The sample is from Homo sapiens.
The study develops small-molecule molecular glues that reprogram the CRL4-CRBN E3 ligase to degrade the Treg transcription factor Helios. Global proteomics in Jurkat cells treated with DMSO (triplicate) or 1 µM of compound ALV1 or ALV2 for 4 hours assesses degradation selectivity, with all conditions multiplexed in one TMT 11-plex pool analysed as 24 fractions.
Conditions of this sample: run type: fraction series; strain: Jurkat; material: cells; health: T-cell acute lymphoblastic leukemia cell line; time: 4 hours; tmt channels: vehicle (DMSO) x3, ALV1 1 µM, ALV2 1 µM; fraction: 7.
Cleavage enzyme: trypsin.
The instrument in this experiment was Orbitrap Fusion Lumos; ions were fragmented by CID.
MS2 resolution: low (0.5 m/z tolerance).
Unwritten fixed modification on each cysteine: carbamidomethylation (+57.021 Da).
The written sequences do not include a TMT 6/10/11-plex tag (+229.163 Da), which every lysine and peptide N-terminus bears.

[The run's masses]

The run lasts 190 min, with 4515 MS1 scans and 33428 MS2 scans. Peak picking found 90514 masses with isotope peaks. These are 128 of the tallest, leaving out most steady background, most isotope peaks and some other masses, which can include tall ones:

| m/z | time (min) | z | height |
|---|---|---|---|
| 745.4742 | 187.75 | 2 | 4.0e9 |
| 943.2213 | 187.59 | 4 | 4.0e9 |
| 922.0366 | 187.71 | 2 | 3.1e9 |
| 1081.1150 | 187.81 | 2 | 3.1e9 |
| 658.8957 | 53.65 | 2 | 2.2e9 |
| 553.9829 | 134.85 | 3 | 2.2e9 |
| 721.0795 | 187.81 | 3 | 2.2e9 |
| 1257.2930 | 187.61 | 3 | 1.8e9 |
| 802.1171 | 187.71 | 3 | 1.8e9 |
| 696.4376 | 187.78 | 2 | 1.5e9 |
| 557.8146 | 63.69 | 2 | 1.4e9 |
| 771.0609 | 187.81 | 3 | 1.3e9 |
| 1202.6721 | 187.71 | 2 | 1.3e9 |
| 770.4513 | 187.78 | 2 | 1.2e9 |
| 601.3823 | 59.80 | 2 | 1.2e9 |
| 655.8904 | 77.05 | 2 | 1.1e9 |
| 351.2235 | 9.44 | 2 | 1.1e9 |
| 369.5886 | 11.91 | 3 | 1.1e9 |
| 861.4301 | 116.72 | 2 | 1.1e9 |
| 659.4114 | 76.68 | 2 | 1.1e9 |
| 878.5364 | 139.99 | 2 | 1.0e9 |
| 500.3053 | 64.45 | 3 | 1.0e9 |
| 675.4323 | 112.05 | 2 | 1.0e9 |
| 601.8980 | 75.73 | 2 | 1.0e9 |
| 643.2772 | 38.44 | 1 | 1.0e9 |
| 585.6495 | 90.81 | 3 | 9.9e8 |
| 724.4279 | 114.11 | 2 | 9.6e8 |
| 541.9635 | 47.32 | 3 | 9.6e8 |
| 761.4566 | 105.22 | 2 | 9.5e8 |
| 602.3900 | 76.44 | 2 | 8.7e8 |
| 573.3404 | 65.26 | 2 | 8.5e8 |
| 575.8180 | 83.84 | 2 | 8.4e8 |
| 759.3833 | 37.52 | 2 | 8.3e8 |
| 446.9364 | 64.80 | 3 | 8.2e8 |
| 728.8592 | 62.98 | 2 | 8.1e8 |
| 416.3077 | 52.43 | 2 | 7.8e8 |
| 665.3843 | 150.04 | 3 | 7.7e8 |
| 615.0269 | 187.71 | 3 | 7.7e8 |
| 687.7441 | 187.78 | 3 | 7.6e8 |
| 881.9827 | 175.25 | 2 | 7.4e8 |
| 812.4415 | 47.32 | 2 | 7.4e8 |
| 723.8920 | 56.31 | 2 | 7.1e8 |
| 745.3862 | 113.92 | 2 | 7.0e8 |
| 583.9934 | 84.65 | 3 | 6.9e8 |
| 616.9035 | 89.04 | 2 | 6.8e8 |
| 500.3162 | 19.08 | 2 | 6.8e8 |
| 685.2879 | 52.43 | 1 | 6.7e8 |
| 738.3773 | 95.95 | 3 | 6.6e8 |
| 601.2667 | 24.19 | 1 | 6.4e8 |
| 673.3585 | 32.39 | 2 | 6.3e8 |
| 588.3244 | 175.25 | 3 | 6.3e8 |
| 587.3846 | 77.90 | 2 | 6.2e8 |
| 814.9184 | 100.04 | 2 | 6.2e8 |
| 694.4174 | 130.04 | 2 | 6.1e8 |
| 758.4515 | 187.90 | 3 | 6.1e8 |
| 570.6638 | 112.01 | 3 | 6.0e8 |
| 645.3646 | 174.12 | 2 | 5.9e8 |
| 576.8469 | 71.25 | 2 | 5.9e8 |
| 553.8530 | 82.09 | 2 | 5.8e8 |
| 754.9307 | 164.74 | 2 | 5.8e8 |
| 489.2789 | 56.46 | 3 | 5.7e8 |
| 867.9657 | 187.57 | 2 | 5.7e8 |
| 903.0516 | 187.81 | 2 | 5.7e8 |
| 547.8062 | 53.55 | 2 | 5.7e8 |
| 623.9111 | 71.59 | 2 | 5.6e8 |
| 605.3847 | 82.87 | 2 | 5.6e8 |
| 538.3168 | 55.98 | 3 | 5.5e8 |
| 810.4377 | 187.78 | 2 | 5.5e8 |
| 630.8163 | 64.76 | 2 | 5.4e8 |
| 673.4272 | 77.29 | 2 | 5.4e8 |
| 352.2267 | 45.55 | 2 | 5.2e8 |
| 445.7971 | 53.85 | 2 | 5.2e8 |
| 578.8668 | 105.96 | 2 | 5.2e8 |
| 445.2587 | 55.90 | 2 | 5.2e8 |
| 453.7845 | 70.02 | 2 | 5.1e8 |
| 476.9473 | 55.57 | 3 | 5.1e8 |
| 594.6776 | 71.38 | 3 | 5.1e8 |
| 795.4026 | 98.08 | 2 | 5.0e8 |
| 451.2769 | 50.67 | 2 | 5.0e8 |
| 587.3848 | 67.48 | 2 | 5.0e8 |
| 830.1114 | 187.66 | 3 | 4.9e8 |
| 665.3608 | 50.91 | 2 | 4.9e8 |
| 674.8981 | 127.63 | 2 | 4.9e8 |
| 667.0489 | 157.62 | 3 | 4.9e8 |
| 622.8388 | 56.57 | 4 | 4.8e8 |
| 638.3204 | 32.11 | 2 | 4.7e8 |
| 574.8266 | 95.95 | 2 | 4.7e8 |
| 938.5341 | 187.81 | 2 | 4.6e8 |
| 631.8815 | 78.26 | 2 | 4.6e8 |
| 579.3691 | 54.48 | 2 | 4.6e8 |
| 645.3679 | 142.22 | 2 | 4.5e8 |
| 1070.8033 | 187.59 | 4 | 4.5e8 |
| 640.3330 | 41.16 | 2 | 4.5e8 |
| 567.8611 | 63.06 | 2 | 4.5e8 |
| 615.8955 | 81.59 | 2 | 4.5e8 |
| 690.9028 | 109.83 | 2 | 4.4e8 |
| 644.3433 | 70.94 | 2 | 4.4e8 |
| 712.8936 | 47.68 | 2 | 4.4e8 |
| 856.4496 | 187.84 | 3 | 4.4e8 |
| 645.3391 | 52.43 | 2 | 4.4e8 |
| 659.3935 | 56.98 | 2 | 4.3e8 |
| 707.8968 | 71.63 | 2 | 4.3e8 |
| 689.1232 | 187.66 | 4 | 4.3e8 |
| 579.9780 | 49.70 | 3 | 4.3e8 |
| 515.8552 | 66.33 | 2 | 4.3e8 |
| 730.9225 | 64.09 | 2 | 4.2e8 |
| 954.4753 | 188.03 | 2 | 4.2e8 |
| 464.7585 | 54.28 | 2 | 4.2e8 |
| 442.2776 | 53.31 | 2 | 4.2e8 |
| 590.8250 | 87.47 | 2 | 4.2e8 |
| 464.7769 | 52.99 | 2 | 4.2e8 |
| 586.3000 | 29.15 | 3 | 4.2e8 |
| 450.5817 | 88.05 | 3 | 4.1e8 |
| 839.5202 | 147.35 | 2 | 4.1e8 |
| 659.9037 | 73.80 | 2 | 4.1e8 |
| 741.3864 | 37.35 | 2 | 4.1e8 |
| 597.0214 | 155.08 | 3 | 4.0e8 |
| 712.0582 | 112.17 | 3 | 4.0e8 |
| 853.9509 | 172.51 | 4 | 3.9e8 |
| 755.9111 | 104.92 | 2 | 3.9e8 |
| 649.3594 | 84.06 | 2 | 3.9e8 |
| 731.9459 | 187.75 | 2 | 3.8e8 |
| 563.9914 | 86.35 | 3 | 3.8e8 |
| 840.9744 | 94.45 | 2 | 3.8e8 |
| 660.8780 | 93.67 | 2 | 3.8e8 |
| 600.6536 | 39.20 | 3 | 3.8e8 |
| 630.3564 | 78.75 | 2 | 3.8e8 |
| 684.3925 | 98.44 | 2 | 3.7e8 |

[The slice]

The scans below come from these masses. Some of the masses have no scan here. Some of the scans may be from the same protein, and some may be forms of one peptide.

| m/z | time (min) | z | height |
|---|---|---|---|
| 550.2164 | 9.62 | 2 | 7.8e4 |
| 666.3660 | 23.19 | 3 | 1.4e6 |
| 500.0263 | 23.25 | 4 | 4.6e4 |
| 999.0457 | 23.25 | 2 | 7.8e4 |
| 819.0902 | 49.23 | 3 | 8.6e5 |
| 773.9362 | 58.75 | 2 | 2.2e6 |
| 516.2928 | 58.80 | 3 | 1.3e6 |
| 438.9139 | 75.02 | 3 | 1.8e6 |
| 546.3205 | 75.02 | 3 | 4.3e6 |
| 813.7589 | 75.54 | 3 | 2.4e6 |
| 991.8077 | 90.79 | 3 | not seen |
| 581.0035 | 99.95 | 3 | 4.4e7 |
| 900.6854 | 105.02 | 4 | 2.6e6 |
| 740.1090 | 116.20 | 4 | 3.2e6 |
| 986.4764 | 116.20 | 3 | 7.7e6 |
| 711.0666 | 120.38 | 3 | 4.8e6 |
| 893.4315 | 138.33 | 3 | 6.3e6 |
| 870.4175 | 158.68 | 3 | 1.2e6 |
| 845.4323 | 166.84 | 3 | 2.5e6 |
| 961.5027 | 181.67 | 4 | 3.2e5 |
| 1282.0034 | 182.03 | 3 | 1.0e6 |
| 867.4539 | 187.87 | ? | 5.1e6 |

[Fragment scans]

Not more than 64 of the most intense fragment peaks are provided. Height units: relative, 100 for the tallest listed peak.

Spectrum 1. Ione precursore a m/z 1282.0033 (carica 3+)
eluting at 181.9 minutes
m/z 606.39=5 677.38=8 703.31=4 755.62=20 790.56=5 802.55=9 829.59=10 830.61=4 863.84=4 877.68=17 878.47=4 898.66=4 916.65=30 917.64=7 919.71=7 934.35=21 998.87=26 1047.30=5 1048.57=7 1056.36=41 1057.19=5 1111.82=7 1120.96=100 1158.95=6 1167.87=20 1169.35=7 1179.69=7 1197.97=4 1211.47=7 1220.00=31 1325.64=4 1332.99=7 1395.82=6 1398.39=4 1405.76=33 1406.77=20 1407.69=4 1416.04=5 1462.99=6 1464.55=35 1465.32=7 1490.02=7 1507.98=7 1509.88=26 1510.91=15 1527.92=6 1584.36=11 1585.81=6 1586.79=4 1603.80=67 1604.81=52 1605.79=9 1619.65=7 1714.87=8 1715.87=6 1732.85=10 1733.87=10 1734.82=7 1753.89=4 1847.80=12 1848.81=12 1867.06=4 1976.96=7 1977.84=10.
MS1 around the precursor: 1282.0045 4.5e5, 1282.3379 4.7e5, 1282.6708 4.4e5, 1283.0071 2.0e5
Best match: KLESPPPSTN[Deamidated]PFLEDEPTPEMEELATEK
Estimated confidence: uncertain, 45%
Other possibilities: KLESPPPSTNPFLEDEPTPEMEELATEK via the M+1 peak [uncertain, 45%]
The extra dalton could be deamidation or an isotope peak.
Source protein: Vacuolar protein sorting-associated protein 53 homolog (VPS53, Q5VIR6)
Annotation, taking the likeliest candidate: 606.39 = y3 | 677.38 = y4 | 703.31 = y10 2+ | 790.56 = y5 | 802.55 = y12 2+ | 829.59 = b3 | 830.61 = b3 isotope | 898.66 = b4-H2O | 916.65 = b4 | 917.64 = b4 isotope | 919.71 = y6 | 934.35 = b13 2+ | 998.87 = b14 2+ | 1048.57 = y7 | 1056.36 = b15 2+ | 1120.96 = b16 2+ | 1167.87 = y18 2+ | 1179.69 = y8 | 1220.00 = b18 2+ | 1395.82 = b9 | 1405.76 = y10 | 1406.77 = y10 isotope | 1464.55 = y24 2+ | 1527.92 = b23 2+ | 1584.36 = b24 2+ | 1585.81 = y12-H2O | 1603.80 = y12 | 1604.81 = y12 isotope | 1714.87 = y13-H2O | 1732.85 = y13 | 1733.87 = y13 isotope | 1847.80 = y14 | 1848.81 = y14 isotope | 1976.96 = y15 | 1977.84 = y15 isotope

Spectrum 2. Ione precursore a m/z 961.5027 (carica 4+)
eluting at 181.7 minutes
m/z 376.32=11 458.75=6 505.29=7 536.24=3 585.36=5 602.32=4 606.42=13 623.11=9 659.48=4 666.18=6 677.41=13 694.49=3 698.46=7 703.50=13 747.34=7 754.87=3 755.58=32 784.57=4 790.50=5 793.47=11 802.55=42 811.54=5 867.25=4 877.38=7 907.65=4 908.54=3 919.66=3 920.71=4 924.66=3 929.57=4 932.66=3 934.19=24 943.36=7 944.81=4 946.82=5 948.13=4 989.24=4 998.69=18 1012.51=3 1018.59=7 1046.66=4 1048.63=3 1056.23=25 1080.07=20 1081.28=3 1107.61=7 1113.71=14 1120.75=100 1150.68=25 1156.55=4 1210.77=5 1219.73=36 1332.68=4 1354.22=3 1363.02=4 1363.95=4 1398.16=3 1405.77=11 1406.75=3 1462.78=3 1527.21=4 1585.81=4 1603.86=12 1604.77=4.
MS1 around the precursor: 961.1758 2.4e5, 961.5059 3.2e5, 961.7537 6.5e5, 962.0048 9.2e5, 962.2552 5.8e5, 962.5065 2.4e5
Best match: KLESPPPSTNPFLEDEPTPEMEELATEK
Estimated confidence: secure, 99%
Other possibilities: none
Source protein: Vacuolar protein sorting-associated protein 53 homolog (VPS53, Q5VIR6)
Annotation: 376.32 = y1 | 505.29 = y2 | 606.42 = y3 | 659.48 = y4-H2O | 677.41 = y4 | 698.46 = b9 2+ | 703.50 = y10 2+ | 755.58 = b10 2+ | 790.50 = y5 | 802.55 = y12 2+ | 811.54 = b3-H2O | 919.66 = y6 | 924.66 = y14 2+ | 934.19 = b13 2+ | 989.24 = y15 2+ | 998.69 = b14 2+ | 1048.63 = y7 | 1056.23 = b15 2+ | 1120.75 = b16 2+ | 1210.77 = b18-H2O 2+ | 1219.73 = b18 2+ | 1332.68 = b20 2+ | 1398.16 = b21 2+ | 1405.77 = y10 | 1462.78 = b22 2+ | 1527.21 = b23 2+ | 1585.81 = y12-H2O | 1603.86 = y12 | 1604.77 = y12 isotope

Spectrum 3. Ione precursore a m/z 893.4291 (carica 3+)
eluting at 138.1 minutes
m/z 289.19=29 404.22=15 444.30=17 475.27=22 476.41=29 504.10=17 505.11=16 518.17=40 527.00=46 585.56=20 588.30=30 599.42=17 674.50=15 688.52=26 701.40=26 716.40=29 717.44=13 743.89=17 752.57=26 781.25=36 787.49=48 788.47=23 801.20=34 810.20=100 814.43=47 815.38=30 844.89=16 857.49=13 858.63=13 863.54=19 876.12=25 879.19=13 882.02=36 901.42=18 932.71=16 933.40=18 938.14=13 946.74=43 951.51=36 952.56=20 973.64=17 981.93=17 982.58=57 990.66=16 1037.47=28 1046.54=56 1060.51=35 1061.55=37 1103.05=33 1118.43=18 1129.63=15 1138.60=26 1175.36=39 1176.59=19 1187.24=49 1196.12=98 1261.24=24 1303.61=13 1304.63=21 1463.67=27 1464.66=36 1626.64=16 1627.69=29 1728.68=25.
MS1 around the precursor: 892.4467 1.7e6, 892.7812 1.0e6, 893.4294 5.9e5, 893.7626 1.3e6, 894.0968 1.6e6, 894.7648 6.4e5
Best match: TLPCLHTYCQDCLAQLADGGR
Estimated confidence: secure, 99%
Other possibilities: none
Source protein: E3 ubiquitin-protein ligase TRIM56 (TRIM56, Q9BRZ2)
Annotation: 289.19 = y3 | 404.22 = y4 | 444.30 = b2 | 475.27 = y5 | 476.41 = b6 2+ | 527.00 = b7 2+ | 588.30 = y6 | 688.52 = b9 2+ | 701.40 = b4 | 716.40 = y7 | 717.44 = y7 isotope | 752.57 = b10 2+ | 787.49 = y8 | 788.47 = y8 isotope | 810.20 = b11 2+ | 814.43 = b5 | 815.38 = b5 isotope | 932.71 = y16 2+ | 946.74 = b13 2+ | 951.51 = b6 | 952.56 = b6 isotope | 981.93 = b14 2+ | 1037.47 = b15-NH3 2+ or b15-H2O 2+ | 1060.51 = y10 | 1118.43 = y19 2+ | 1303.61 = y12 | 1463.67 = y13 | 1626.64 = y14

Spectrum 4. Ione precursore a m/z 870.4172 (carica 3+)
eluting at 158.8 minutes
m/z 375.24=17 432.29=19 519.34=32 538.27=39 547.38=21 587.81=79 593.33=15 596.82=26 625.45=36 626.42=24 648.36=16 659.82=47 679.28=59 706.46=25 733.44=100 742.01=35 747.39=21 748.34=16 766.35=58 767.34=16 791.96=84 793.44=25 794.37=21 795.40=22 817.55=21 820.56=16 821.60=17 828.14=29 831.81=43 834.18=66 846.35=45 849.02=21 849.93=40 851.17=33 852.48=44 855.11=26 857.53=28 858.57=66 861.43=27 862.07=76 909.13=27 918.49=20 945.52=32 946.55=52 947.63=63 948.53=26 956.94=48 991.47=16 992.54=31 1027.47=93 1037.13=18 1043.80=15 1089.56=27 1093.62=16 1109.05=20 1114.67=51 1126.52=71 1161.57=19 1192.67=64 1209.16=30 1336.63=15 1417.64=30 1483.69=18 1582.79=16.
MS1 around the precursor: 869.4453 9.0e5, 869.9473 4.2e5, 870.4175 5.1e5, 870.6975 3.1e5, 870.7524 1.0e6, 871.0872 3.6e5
Best match: GPTYVNMTVGSFVCTSCSGSLR
Estimated confidence: secure, 99%
Other possibilities: none
Source protein: Arf-GAP domain and FG repeat-containing protein 1 (AGFG1, P52594)
Annotation: 375.24 = y3 | 432.29 = y4 | 519.34 = y5 | 547.38 = b8 2+ | 596.82 = b9 2+ | 648.36 = b4 | 659.82 = b11-H2O 2+ | 679.28 = y6 | 733.44 = b12-H2O 2+ | 747.39 = b5 | 766.35 = y7 | 767.34 = y7 isotope | 791.96 = b13 2+ | 861.43 = b6 | 992.54 = b7 | 1027.47 = y9 | 1037.13 = b17-H2O 2+ | 1089.56 = b18 2+ | 1093.62 = b8 | 1109.05 = b19-H2O 2+ | 1126.52 = y10 | 1161.57 = b20 2+ | 1192.67 = b9 | 1209.16 = b21-H2O 2+ | 1336.63 = b11 | 1417.64 = y13 | 1483.69 = b12 | 1582.79 = b13

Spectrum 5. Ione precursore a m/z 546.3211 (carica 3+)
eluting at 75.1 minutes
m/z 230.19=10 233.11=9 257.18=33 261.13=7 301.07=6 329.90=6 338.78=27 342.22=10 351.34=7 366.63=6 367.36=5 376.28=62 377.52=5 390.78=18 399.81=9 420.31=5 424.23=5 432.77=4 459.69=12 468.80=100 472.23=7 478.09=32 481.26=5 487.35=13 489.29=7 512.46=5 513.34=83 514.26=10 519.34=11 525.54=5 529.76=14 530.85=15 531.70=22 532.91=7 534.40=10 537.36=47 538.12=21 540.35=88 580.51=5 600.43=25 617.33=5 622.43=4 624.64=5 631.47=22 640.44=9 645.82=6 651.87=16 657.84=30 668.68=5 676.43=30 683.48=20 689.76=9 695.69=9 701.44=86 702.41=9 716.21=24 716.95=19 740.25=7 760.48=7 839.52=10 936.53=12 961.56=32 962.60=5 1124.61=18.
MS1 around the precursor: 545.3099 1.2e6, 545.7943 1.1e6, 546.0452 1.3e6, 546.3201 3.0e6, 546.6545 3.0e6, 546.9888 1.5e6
Best match: ASVLTPYYHK
Estimated confidence: secure, 99%
Other possibilities: none
Source protein: FAST kinase domain-containing protein 1, mitochondrial (FASTKD1, Q53R41)
Annotation: 257.18 = y2 2+ | 338.78 = y3 2+ | 342.22 = b5-H2O 2+ | 351.34 = b5 2+ | 376.28 = y1 | 390.78 = b6-H2O 2+ | 399.81 = b6 2+ | 420.31 = y4 2+ | 468.80 = y5 2+ | 472.23 = b7-H2O 2+ | 481.26 = b7 2+ | 487.35 = b3 | 513.34 = y2 | 514.26 = y2 isotope | 519.34 = y6 2+ | 540.35 = precursor-H2O 3+ | 600.43 = b4 | 622.43 = b9-H2O 2+ | 631.47 = b9 2+ | 676.43 = y3 | 701.44 = b5 | 702.41 = b5 isotope | 839.52 = y4 | 936.53 = y5 | 961.56 = b7 | 962.60 = b7 isotope | 1124.61 = b8

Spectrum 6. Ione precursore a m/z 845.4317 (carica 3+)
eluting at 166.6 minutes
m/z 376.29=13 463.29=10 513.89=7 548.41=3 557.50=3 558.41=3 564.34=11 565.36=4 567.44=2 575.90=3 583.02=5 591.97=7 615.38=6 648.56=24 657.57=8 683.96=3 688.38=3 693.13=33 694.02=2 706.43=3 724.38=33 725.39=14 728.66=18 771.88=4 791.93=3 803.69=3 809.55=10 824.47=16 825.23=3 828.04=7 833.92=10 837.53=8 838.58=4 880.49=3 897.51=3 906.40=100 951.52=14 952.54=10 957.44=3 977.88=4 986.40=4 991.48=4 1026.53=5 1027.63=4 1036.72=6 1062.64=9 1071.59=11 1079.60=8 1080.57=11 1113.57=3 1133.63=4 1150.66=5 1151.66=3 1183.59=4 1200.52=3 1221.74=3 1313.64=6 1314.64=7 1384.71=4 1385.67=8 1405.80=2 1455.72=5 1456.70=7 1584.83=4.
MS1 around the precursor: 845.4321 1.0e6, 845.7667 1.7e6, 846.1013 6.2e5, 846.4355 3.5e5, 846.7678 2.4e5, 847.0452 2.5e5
Best match: WSSYCLSSLAAQNICTSK
Estimated confidence: secure, 99%
Other possibilities: none
Source protein: PAS domain-containing serine/threonine-protein kinase (PASK, Q96RG2)
Annotation: 376.29 = y1 | 463.29 = y2 | 564.34 = y3 | 565.36 = y3 isotope | 575.90 = y8 2+ | 648.56 = b9-H2O 2+ | 657.57 = b9 2+ | 683.96 = b10-H2O 2+ | 693.13 = b10 2+ | 706.43 = y4-H2O | 724.38 = y4 | 725.39 = y4 isotope | 728.66 = b11 2+ | 837.53 = y5 | 838.58 = y5 isotope | 906.40 = b14 2+ | 951.52 = y6 | 952.54 = y6 isotope | 1026.53 = b6 | 1036.72 = b16 2+ | 1062.64 = y7-NH3 | 1079.60 = y7 | 1113.57 = b7 | 1133.63 = y8-NH3 | 1150.66 = y8 | 1151.66 = y8 isotope | 1200.52 = b8 | 1221.74 = y9 | 1313.64 = b9 | 1384.71 = b10 | 1455.72 = b11

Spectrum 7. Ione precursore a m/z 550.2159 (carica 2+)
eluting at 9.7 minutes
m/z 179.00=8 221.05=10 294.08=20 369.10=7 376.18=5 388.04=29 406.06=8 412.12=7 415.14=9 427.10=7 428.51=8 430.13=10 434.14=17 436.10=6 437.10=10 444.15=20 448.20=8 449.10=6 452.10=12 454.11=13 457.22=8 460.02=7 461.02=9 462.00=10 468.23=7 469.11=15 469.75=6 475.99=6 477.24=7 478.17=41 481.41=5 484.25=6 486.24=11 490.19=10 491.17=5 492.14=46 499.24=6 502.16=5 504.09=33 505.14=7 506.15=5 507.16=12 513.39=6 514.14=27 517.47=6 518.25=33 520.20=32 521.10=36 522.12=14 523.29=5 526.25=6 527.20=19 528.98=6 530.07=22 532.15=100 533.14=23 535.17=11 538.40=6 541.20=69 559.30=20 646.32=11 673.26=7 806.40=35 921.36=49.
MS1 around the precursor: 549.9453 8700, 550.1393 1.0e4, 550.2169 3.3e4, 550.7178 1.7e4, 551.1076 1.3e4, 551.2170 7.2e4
Best match: unidentified

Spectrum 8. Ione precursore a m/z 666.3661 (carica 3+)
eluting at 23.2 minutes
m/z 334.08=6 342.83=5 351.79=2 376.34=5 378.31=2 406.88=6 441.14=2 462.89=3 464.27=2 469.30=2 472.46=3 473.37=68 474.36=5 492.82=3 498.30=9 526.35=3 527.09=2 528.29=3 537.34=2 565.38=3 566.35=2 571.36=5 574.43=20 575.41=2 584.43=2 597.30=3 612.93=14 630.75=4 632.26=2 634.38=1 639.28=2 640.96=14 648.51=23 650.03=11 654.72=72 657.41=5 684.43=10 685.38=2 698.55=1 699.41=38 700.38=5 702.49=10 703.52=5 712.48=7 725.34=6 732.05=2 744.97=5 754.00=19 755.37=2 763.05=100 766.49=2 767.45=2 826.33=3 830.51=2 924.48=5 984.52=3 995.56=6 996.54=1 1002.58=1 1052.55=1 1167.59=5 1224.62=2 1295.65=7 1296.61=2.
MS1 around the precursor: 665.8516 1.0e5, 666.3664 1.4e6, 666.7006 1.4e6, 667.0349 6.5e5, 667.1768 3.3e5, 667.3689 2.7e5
Best match: QGGVQPQAGDGAQTPK
Estimated confidence: secure, 99%
Other possibilities: none
Source protein: E3 ubiquitin-protein ligase TRIM56 (TRIM56, Q9BRZ2)
Annotation: 376.34 = y1 | 473.37 = y2 | 474.36 = y2 isotope | 492.82 = y8-H2O 2+ | 498.30 = b8 2+ | 528.29 = y9-H2O 2+ | 571.36 = b4 | 574.43 = y3 | 575.41 = y3 isotope | 584.43 = b10 2+ | 612.93 = b11 2+ | 640.96 = y11-H2O 2+ | 648.51 = b12 2+ | 650.03 = y11 2+ | 684.43 = y4-H2O | 699.41 = b5 | 700.38 = b5 isotope | 702.49 = y4 | 712.48 = b13 2+ | 754.00 = b14-H2O 2+ | 763.05 = b14 2+ | 924.48 = b7 | 984.52 = y8-H2O | 995.56 = b8 | 996.54 = b8 isotope | 1002.58 = y8 | 1052.55 = b9 | 1167.59 = b10 | 1224.62 = b11 | 1295.65 = b12 | 1296.61 = b12 isotope

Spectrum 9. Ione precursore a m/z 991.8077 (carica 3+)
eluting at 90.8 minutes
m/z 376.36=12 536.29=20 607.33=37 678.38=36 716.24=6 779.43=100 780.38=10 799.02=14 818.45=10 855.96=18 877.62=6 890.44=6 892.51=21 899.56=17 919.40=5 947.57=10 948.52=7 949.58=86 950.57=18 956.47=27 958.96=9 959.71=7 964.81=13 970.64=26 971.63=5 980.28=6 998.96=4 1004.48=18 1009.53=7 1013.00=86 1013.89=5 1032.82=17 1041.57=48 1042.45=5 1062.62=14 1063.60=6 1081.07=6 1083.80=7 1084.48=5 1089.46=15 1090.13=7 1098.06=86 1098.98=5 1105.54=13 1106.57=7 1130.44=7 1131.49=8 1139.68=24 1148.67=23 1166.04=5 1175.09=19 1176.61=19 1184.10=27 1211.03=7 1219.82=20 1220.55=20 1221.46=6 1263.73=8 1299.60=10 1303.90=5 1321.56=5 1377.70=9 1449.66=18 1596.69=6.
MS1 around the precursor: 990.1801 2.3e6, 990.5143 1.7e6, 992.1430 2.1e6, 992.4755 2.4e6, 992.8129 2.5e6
Best match: HCQYTWDTQM[Oxidation]NSNLGITAACK
Estimated confidence: secure, 99%
Other possibilities: none
Source protein: Tyrosyl-DNA phosphodiesterase 2 (TDP2, O95551)
Annotation: 376.36 = y1 | 536.29 = y2 | 607.33 = y3 | 678.38 = y4 | 779.43 = y5 | 780.38 = y5 isotope | 799.02 = b10 2+ | 818.45 = b4 | 855.96 = b11 2+ | 877.62 = y14 2+ | 890.44 = b12-H2O 2+ | 892.51 = y6 | 899.56 = b12 2+ | 919.40 = b5 | 947.57 = b13-H2O 2+ | 949.58 = y7 | 950.57 = y7 isotope | 956.47 = b13 2+ | 1013.00 = b14 2+ | 1041.57 = b15 2+ | 1062.62 = y8 | 1063.60 = y8 isotope | 1089.46 = b16-NH3 2+ or b16-H2O 2+ | 1098.06 = b16 2+ | 1105.54 = b6 | 1106.57 = b6 isotope | 1139.68 = b17-H2O 2+ | 1148.67 = b17 2+ | 1175.09 = b18-H2O 2+ | 1176.61 = y9 | 1184.10 = b18 2+ | 1219.82 = b19 2+ | 1220.55 = b7 | 1221.46 = b7 isotope | 1263.73 = y10 | 1299.60 = b20 2+ | 1321.56 = b8 | 1377.70 = y11 | 1449.66 = b9 | 1596.69 = b10

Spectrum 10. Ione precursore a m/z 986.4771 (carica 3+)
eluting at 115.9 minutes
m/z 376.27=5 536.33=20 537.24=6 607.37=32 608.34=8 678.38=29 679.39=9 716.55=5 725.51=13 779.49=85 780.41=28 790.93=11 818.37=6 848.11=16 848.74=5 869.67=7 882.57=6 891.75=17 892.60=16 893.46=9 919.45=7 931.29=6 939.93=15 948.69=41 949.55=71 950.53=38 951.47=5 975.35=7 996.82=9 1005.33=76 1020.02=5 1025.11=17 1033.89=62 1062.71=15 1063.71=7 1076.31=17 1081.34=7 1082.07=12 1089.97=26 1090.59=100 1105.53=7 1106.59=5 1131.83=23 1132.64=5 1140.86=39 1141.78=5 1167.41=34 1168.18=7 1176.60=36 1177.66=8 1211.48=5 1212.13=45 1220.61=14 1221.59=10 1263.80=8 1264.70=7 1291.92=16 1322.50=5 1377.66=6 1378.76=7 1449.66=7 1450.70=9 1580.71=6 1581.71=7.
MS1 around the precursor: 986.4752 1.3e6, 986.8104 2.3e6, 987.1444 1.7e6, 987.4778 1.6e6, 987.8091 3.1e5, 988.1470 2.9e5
Compared with scan 9, the neutral mass is about 15.99 Da lighter. The peaks in common include that scan's y3, y4, y5, y7, y8, y9, y10 and y11. Shifted by that mass, divided by the ion's charge: scan 9's b10 to 1580.71, b10 2+ to 790.93, b11 2+ to 848.11, b12 2+ to 891.75, b13 2+ to 948.69.
Best match: HCQYTWDTQMNSNLGITAACK
Estimated confidence: secure, 99%
Other possibilities: none
Source protein: Tyrosyl-DNA phosphodiesterase 2 (TDP2, O95551)
Annotation: 376.27 = y1 | 536.33 = y2 | 537.24 = y2 isotope | 607.37 = y3 | 608.34 = y3 isotope | 678.38 = y4 | 679.39 = y4 isotope | 725.51 = b9 2+ | 779.49 = y5 | 780.41 = y5 isotope | 790.93 = b10 2+ | 818.37 = b4 | 848.11 = b11 2+ | 869.67 = y14 2+ | 882.57 = b12-H2O 2+ | 891.75 = b12 2+ | 919.45 = b5 | 948.69 = b13 2+ | 949.55 = y7 | 950.53 = y7 isotope | 1005.33 = b14 2+ | 1020.02 = y16 2+ | 1033.89 = b15 2+ | 1062.71 = y8 | 1063.71 = y8 isotope | 1089.97 = b16 2+ | 1105.53 = b6 | 1106.59 = b6 isotope | 1131.83 = b17-H2O 2+ | 1140.86 = b17 2+ | 1176.60 = y9 | 1177.66 = y9 isotope | 1211.48 = b19 2+ | 1220.61 = b7 | 1221.59 = b7 isotope | 1263.80 = y10 | 1264.70 = y10 isotope | 1291.92 = b20 2+ | 1377.66 = y11 | 1378.76 = y11 isotope | 1449.66 = b9 | 1580.71 = b10 | 1581.71 = b10 isotope

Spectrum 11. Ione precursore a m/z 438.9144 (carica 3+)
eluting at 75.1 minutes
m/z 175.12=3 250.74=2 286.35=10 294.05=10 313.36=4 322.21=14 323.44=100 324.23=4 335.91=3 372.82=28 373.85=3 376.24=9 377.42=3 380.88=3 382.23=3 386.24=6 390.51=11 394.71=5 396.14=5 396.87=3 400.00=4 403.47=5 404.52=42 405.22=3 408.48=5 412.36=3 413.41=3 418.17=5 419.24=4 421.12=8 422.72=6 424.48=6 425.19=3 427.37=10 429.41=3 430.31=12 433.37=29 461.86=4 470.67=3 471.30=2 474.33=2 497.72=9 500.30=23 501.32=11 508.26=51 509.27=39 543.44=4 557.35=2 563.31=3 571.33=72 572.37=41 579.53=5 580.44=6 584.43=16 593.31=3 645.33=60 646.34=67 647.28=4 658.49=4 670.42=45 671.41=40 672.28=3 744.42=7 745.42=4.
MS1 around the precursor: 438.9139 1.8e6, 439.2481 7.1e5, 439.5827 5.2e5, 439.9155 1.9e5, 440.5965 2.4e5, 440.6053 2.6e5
Best match: GVNAVHWFR
Estimated confidence: secure, 99%
Other possibilities: none
Source protein: Cryptochrome-1 (CRY1, Q16526)
Annotation: 175.12 = y1 | 286.35 = b4 2+ | 322.21 = y2 | 323.44 = y4 2+ | 372.82 = y5 2+ | 386.24 = b2 | 404.52 = b6 2+ | 497.72 = b7 2+ | 500.30 = b3 | 508.26 = y3 | 571.33 = b4 | 645.33 = y4 | 670.42 = b5 | 744.42 = y5 | 745.42 = y5 isotope

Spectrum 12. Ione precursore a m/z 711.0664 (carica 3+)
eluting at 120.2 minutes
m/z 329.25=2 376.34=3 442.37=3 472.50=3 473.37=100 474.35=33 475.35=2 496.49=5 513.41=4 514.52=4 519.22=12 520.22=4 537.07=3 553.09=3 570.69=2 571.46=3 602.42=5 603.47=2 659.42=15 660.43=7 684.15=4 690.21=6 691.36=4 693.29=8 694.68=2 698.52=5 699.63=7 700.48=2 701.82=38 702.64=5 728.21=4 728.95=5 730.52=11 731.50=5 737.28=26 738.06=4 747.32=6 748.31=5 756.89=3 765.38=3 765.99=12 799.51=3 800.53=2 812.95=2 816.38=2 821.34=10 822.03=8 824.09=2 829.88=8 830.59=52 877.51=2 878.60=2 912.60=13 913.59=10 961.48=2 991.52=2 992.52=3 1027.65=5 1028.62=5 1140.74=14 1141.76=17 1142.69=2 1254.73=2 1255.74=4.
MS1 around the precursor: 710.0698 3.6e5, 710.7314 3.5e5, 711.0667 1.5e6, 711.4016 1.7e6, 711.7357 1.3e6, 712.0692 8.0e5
Best match: VLAGQTLDINM[Oxidation]AGEPK
Estimated confidence: secure, 99%
Other possibilities: none
Source protein: RNA-binding protein Raly (RALY, Q9UKM9)
Annotation: 329.25 = b1 | 376.34 = y1 | 442.37 = b2 | 473.37 = y2 | 474.35 = y2 isotope | 513.41 = b3 | 514.52 = b8 2+ | 602.42 = y3 | 603.47 = y3 isotope | 659.42 = y4 | 660.43 = y4 isotope | 698.52 = b5 | 701.82 = b11 2+ | 730.52 = y5 | 731.50 = y5 isotope | 737.28 = b12 2+ | 799.51 = b6 | 821.34 = b14-H2O 2+ or b14-NH3 2+ | 829.88 = b14 2+ | 877.51 = y6 | 912.60 = b7 | 991.52 = y7 | 1027.65 = b8 | 1140.74 = b9 | 1254.73 = b10

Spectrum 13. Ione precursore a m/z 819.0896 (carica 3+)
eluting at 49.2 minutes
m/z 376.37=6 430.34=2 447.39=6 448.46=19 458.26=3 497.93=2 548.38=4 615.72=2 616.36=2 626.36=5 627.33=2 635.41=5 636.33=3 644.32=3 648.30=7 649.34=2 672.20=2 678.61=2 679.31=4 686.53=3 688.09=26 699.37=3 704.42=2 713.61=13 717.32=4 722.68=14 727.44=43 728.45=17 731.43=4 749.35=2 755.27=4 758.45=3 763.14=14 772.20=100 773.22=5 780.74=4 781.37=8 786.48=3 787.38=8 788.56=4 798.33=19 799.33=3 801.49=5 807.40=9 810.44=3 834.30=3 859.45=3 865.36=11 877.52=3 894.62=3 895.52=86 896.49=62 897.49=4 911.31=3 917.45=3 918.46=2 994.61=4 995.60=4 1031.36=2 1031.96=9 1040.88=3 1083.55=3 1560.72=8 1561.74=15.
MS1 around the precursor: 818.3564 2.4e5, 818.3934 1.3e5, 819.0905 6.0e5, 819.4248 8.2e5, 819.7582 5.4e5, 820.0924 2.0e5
Best match: NNPATPSTAM[Oxidation]GSSVPYSTAK
Estimated confidence: secure, 99%
Other possibilities: none
Source protein: Nuclear pore complex protein Nup214 (NUP214, P35658)
Annotation: 376.37 = y1 | 447.39 = y2 | 448.46 = y6 2+ | 458.26 = b2 | 548.38 = y3 | 626.36 = b4 | 627.33 = b4 isotope | 635.41 = y4 | 636.33 = y4 isotope | 644.32 = b11 2+ | 688.09 = b12 2+ | 699.37 = a5 | 713.61 = y12-H2O 2+ | 722.68 = y12 2+ | 727.44 = b5 | 728.45 = b5 isotope | 731.43 = b13 2+ | 781.37 = b14 2+ or y5-NH3 | 798.33 = y5 | 799.33 = y5 isotope | 807.40 = b6-NH3 or y14-H2O 2+ | 865.36 = y15 2+ | 877.52 = y6-H2O | 895.52 = y6 | 896.49 = y6 isotope | 994.61 = y7 | 1031.96 = b19-H2O 2+ or b19-NH3 2+ | 1083.55 = b9 | 1560.72 = b14

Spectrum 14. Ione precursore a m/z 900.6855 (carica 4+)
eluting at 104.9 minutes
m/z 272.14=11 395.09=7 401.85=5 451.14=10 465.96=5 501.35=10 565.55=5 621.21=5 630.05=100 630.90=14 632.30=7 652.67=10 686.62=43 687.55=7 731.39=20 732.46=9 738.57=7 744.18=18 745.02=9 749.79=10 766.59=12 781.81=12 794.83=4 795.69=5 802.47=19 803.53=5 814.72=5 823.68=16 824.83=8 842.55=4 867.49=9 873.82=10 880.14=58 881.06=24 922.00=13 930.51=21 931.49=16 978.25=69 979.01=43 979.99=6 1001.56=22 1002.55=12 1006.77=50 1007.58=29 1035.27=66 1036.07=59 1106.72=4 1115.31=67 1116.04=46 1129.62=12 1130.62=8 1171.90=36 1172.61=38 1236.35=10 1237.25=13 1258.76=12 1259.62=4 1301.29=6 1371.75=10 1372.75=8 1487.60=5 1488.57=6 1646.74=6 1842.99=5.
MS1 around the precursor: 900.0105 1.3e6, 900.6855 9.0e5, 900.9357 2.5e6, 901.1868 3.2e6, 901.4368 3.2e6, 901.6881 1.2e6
Best match: SLSDVAQAQELCGGPVPGEAPNGQGCLHPGDPR
Estimated confidence: probable, 90%
Other possibilities: none
Source protein: PAS domain-containing serine/threonine-protein kinase (PASK, Q96RG2)
Annotation: 272.14 = y2 | 401.85 = b6 2+ | 465.96 = b7 2+ | 501.35 = b8 2+ | 565.55 = b9 2+ | 630.05 = b10 2+ | 632.30 = b4 | 652.67 = y19 3+ | 686.62 = b11 2+ | 731.39 = b5 | 732.46 = b5 isotope | 738.57 = y14 2+ | 766.59 = b12 2+ | 781.81 = y23 3+ | 802.47 = b6 | 803.53 = b6 isotope | 823.68 = b14 2+ | 867.49 = y25 3+ | 880.14 = y17 2+ | 930.51 = b7 | 978.25 = y19 2+ | 1001.56 = b8 | 1002.55 = b8 isotope | 1006.77 = y20 2+ | 1035.27 = y21 2+ | 1115.31 = y22 2+ | 1129.62 = b9 | 1130.62 = b9 isotope | 1171.90 = y23 2+ | 1236.35 = y24 2+ | 1258.76 = b10 | 1259.62 = b10 isotope | 1371.75 = b11 | 1372.75 = b11 isotope

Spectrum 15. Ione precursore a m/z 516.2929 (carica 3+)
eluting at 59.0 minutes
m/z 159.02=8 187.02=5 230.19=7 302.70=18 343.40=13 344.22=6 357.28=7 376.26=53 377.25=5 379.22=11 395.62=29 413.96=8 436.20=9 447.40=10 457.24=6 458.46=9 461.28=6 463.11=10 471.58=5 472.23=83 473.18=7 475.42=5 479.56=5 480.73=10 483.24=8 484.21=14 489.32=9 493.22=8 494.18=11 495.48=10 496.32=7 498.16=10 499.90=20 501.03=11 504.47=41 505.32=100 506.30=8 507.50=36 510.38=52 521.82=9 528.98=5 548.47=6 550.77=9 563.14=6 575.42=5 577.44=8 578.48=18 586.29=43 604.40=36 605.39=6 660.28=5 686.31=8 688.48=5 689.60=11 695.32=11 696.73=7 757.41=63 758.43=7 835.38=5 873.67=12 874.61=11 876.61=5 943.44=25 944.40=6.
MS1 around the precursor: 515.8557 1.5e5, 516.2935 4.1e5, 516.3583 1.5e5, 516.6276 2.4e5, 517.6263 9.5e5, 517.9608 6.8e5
Best match: AQQEAWVEK
Estimated confidence: probable, 85%
Other possibilities: none
Annotation: 159.02 = Imm-W | 302.70 = y3 2+ | 376.26 = y1 | 377.25 = y1 isotope | 379.22 = b5 2+ | 395.62 = y4 2+ | 472.23 = b6 2+ | 505.32 = y2 | 506.30 = y2 isotope | 510.38 = precursor-H2O 3+ | 521.82 = b7 2+ | 550.77 = y7-H2O 2+ | 577.44 = b8-H2O 2+ | 586.29 = b8 2+ | 604.40 = y3 | 605.39 = y3 isotope | 686.31 = b4 | 757.41 = b5 | 758.43 = b5 isotope | 943.44 = b6 | 944.40 = b6 isotope

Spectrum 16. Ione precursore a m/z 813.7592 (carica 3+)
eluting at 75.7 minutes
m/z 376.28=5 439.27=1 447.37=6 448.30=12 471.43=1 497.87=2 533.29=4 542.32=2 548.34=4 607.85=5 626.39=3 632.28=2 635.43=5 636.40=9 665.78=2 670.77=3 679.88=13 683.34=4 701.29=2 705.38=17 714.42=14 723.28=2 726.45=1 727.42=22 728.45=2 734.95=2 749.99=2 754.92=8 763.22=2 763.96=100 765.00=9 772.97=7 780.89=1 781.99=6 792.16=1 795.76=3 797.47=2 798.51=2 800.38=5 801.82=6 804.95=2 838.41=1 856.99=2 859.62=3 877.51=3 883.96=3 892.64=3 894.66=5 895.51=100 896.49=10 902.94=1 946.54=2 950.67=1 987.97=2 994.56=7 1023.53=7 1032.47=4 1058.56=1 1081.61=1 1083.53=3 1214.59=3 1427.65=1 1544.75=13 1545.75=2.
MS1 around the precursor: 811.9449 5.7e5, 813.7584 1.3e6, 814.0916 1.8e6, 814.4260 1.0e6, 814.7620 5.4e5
Compared with scan 13, this peptide measures about 15.99 Da lighter. The peaks in common include that scan's b5, b9, y1, y2, y3, y4, y6 and y6 2+. Shifted by that mass, divided by the ion's charge: that scan's b11 2+ to 636.40, b12 2+ to 679.88, b14 to 1544.75.
Best match: NNPATPSTAMGSSVPYSTAK
Estimated confidence: secure, 99%
Other possibilities: none
Source protein: Nuclear pore complex protein Nup214 (NUP214, P35658)
Annotation: 376.28 = y1 | 447.37 = y2 | 448.30 = y6 2+ | 497.87 = y7 2+ | 548.34 = y3 | 607.85 = b10 2+ | 626.39 = b4 | 635.43 = y4 | 636.40 = b11 2+ | 679.88 = b12 2+ | 705.38 = y12-H2O 2+ | 714.42 = y12 2+ or b13-H2O 2+ | 727.42 = b5 | 728.45 = b5 isotope | 763.96 = b14-H2O 2+ | 772.97 = b14 2+ | 877.51 = y6-H2O | 895.51 = y6 | 896.49 = y6 isotope | 1023.53 = b19-H2O 2+ | 1032.47 = b19 2+ | 1081.61 = y8 | 1083.53 = b9 | 1214.59 = b10 | 1544.75 = b14 | 1545.75 = b14 isotope

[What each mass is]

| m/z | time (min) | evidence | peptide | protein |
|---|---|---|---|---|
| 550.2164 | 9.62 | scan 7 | unassigned | - |
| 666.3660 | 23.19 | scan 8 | QGGVQPQAGDGAQTPK | TRIM56 |
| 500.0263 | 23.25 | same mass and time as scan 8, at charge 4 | QGGVQPQAGDGAQTPK | TRIM56 |
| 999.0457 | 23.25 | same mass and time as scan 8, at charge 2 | QGGVQPQAGDGAQTPK | TRIM56 |
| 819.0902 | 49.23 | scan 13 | NNPATPSTAM[Oxidation]GSSVPYSTAK | NUP214 |
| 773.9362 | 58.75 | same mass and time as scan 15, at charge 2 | AQQEAWVEK | - |
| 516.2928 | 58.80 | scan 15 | AQQEAWVEK | - |
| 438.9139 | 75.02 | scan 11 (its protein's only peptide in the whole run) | GVNAVHWFR | CRY1 (rests on one peptide) |
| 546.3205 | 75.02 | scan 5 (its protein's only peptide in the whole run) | ASVLTPYYHK | FASTKD1 (rests on one peptide) |
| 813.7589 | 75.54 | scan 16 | NNPATPSTAMGSSVPYSTAK | NUP214 |
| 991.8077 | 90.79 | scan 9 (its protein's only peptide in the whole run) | HCQYTWDTQM[Oxidation]NSNLGITAACK | TDP2 (rests on one peptide) |
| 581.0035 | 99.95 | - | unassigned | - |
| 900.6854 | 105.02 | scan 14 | SLSDVAQAQELCGGPVPGEAPNGQGCLHPGDPR | PASK |
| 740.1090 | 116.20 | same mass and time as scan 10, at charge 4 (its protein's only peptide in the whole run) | HCQYTWDTQMNSNLGITAACK | TDP2 (rests on one peptide) |
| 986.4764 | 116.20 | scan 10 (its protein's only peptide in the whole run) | HCQYTWDTQMNSNLGITAACK | TDP2 (rests on one peptide) |
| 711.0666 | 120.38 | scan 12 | VLAGQTLDINM[Oxidation]AGEPK | RALY |
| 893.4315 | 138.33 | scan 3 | TLPCLHTYCQDCLAQLADGGR | TRIM56 |
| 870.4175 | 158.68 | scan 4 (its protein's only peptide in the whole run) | GPTYVNMTVGSFVCTSCSGSLR | AGFG1 (rests on one peptide) |
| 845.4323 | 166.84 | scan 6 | WSSYCLSSLAAQNICTSK | PASK |
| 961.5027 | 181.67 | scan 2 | KLESPPPSTNPFLEDEPTPEMEELATEK | VPS53 |
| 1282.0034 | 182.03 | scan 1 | KLESPPPSTN[Deamidated]PFLEDEPTPEMEELATEK (uncertain) | VPS53 |
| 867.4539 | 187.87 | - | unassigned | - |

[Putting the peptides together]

- Scans 3 and 8: 2 peptides of E3 ubiquitin-protein ligase TRIM56 (TRIM56, Q9BRZ2). These scans cover residues 33-53 and 405-420 of its 755 residues.
- Scans 6 and 14: 2 peptides of PAS domain-containing serine/threonine-protein kinase (PASK, Q96RG2). These scans cover residues 69-86 and 1287-1319 of its 1323 residues.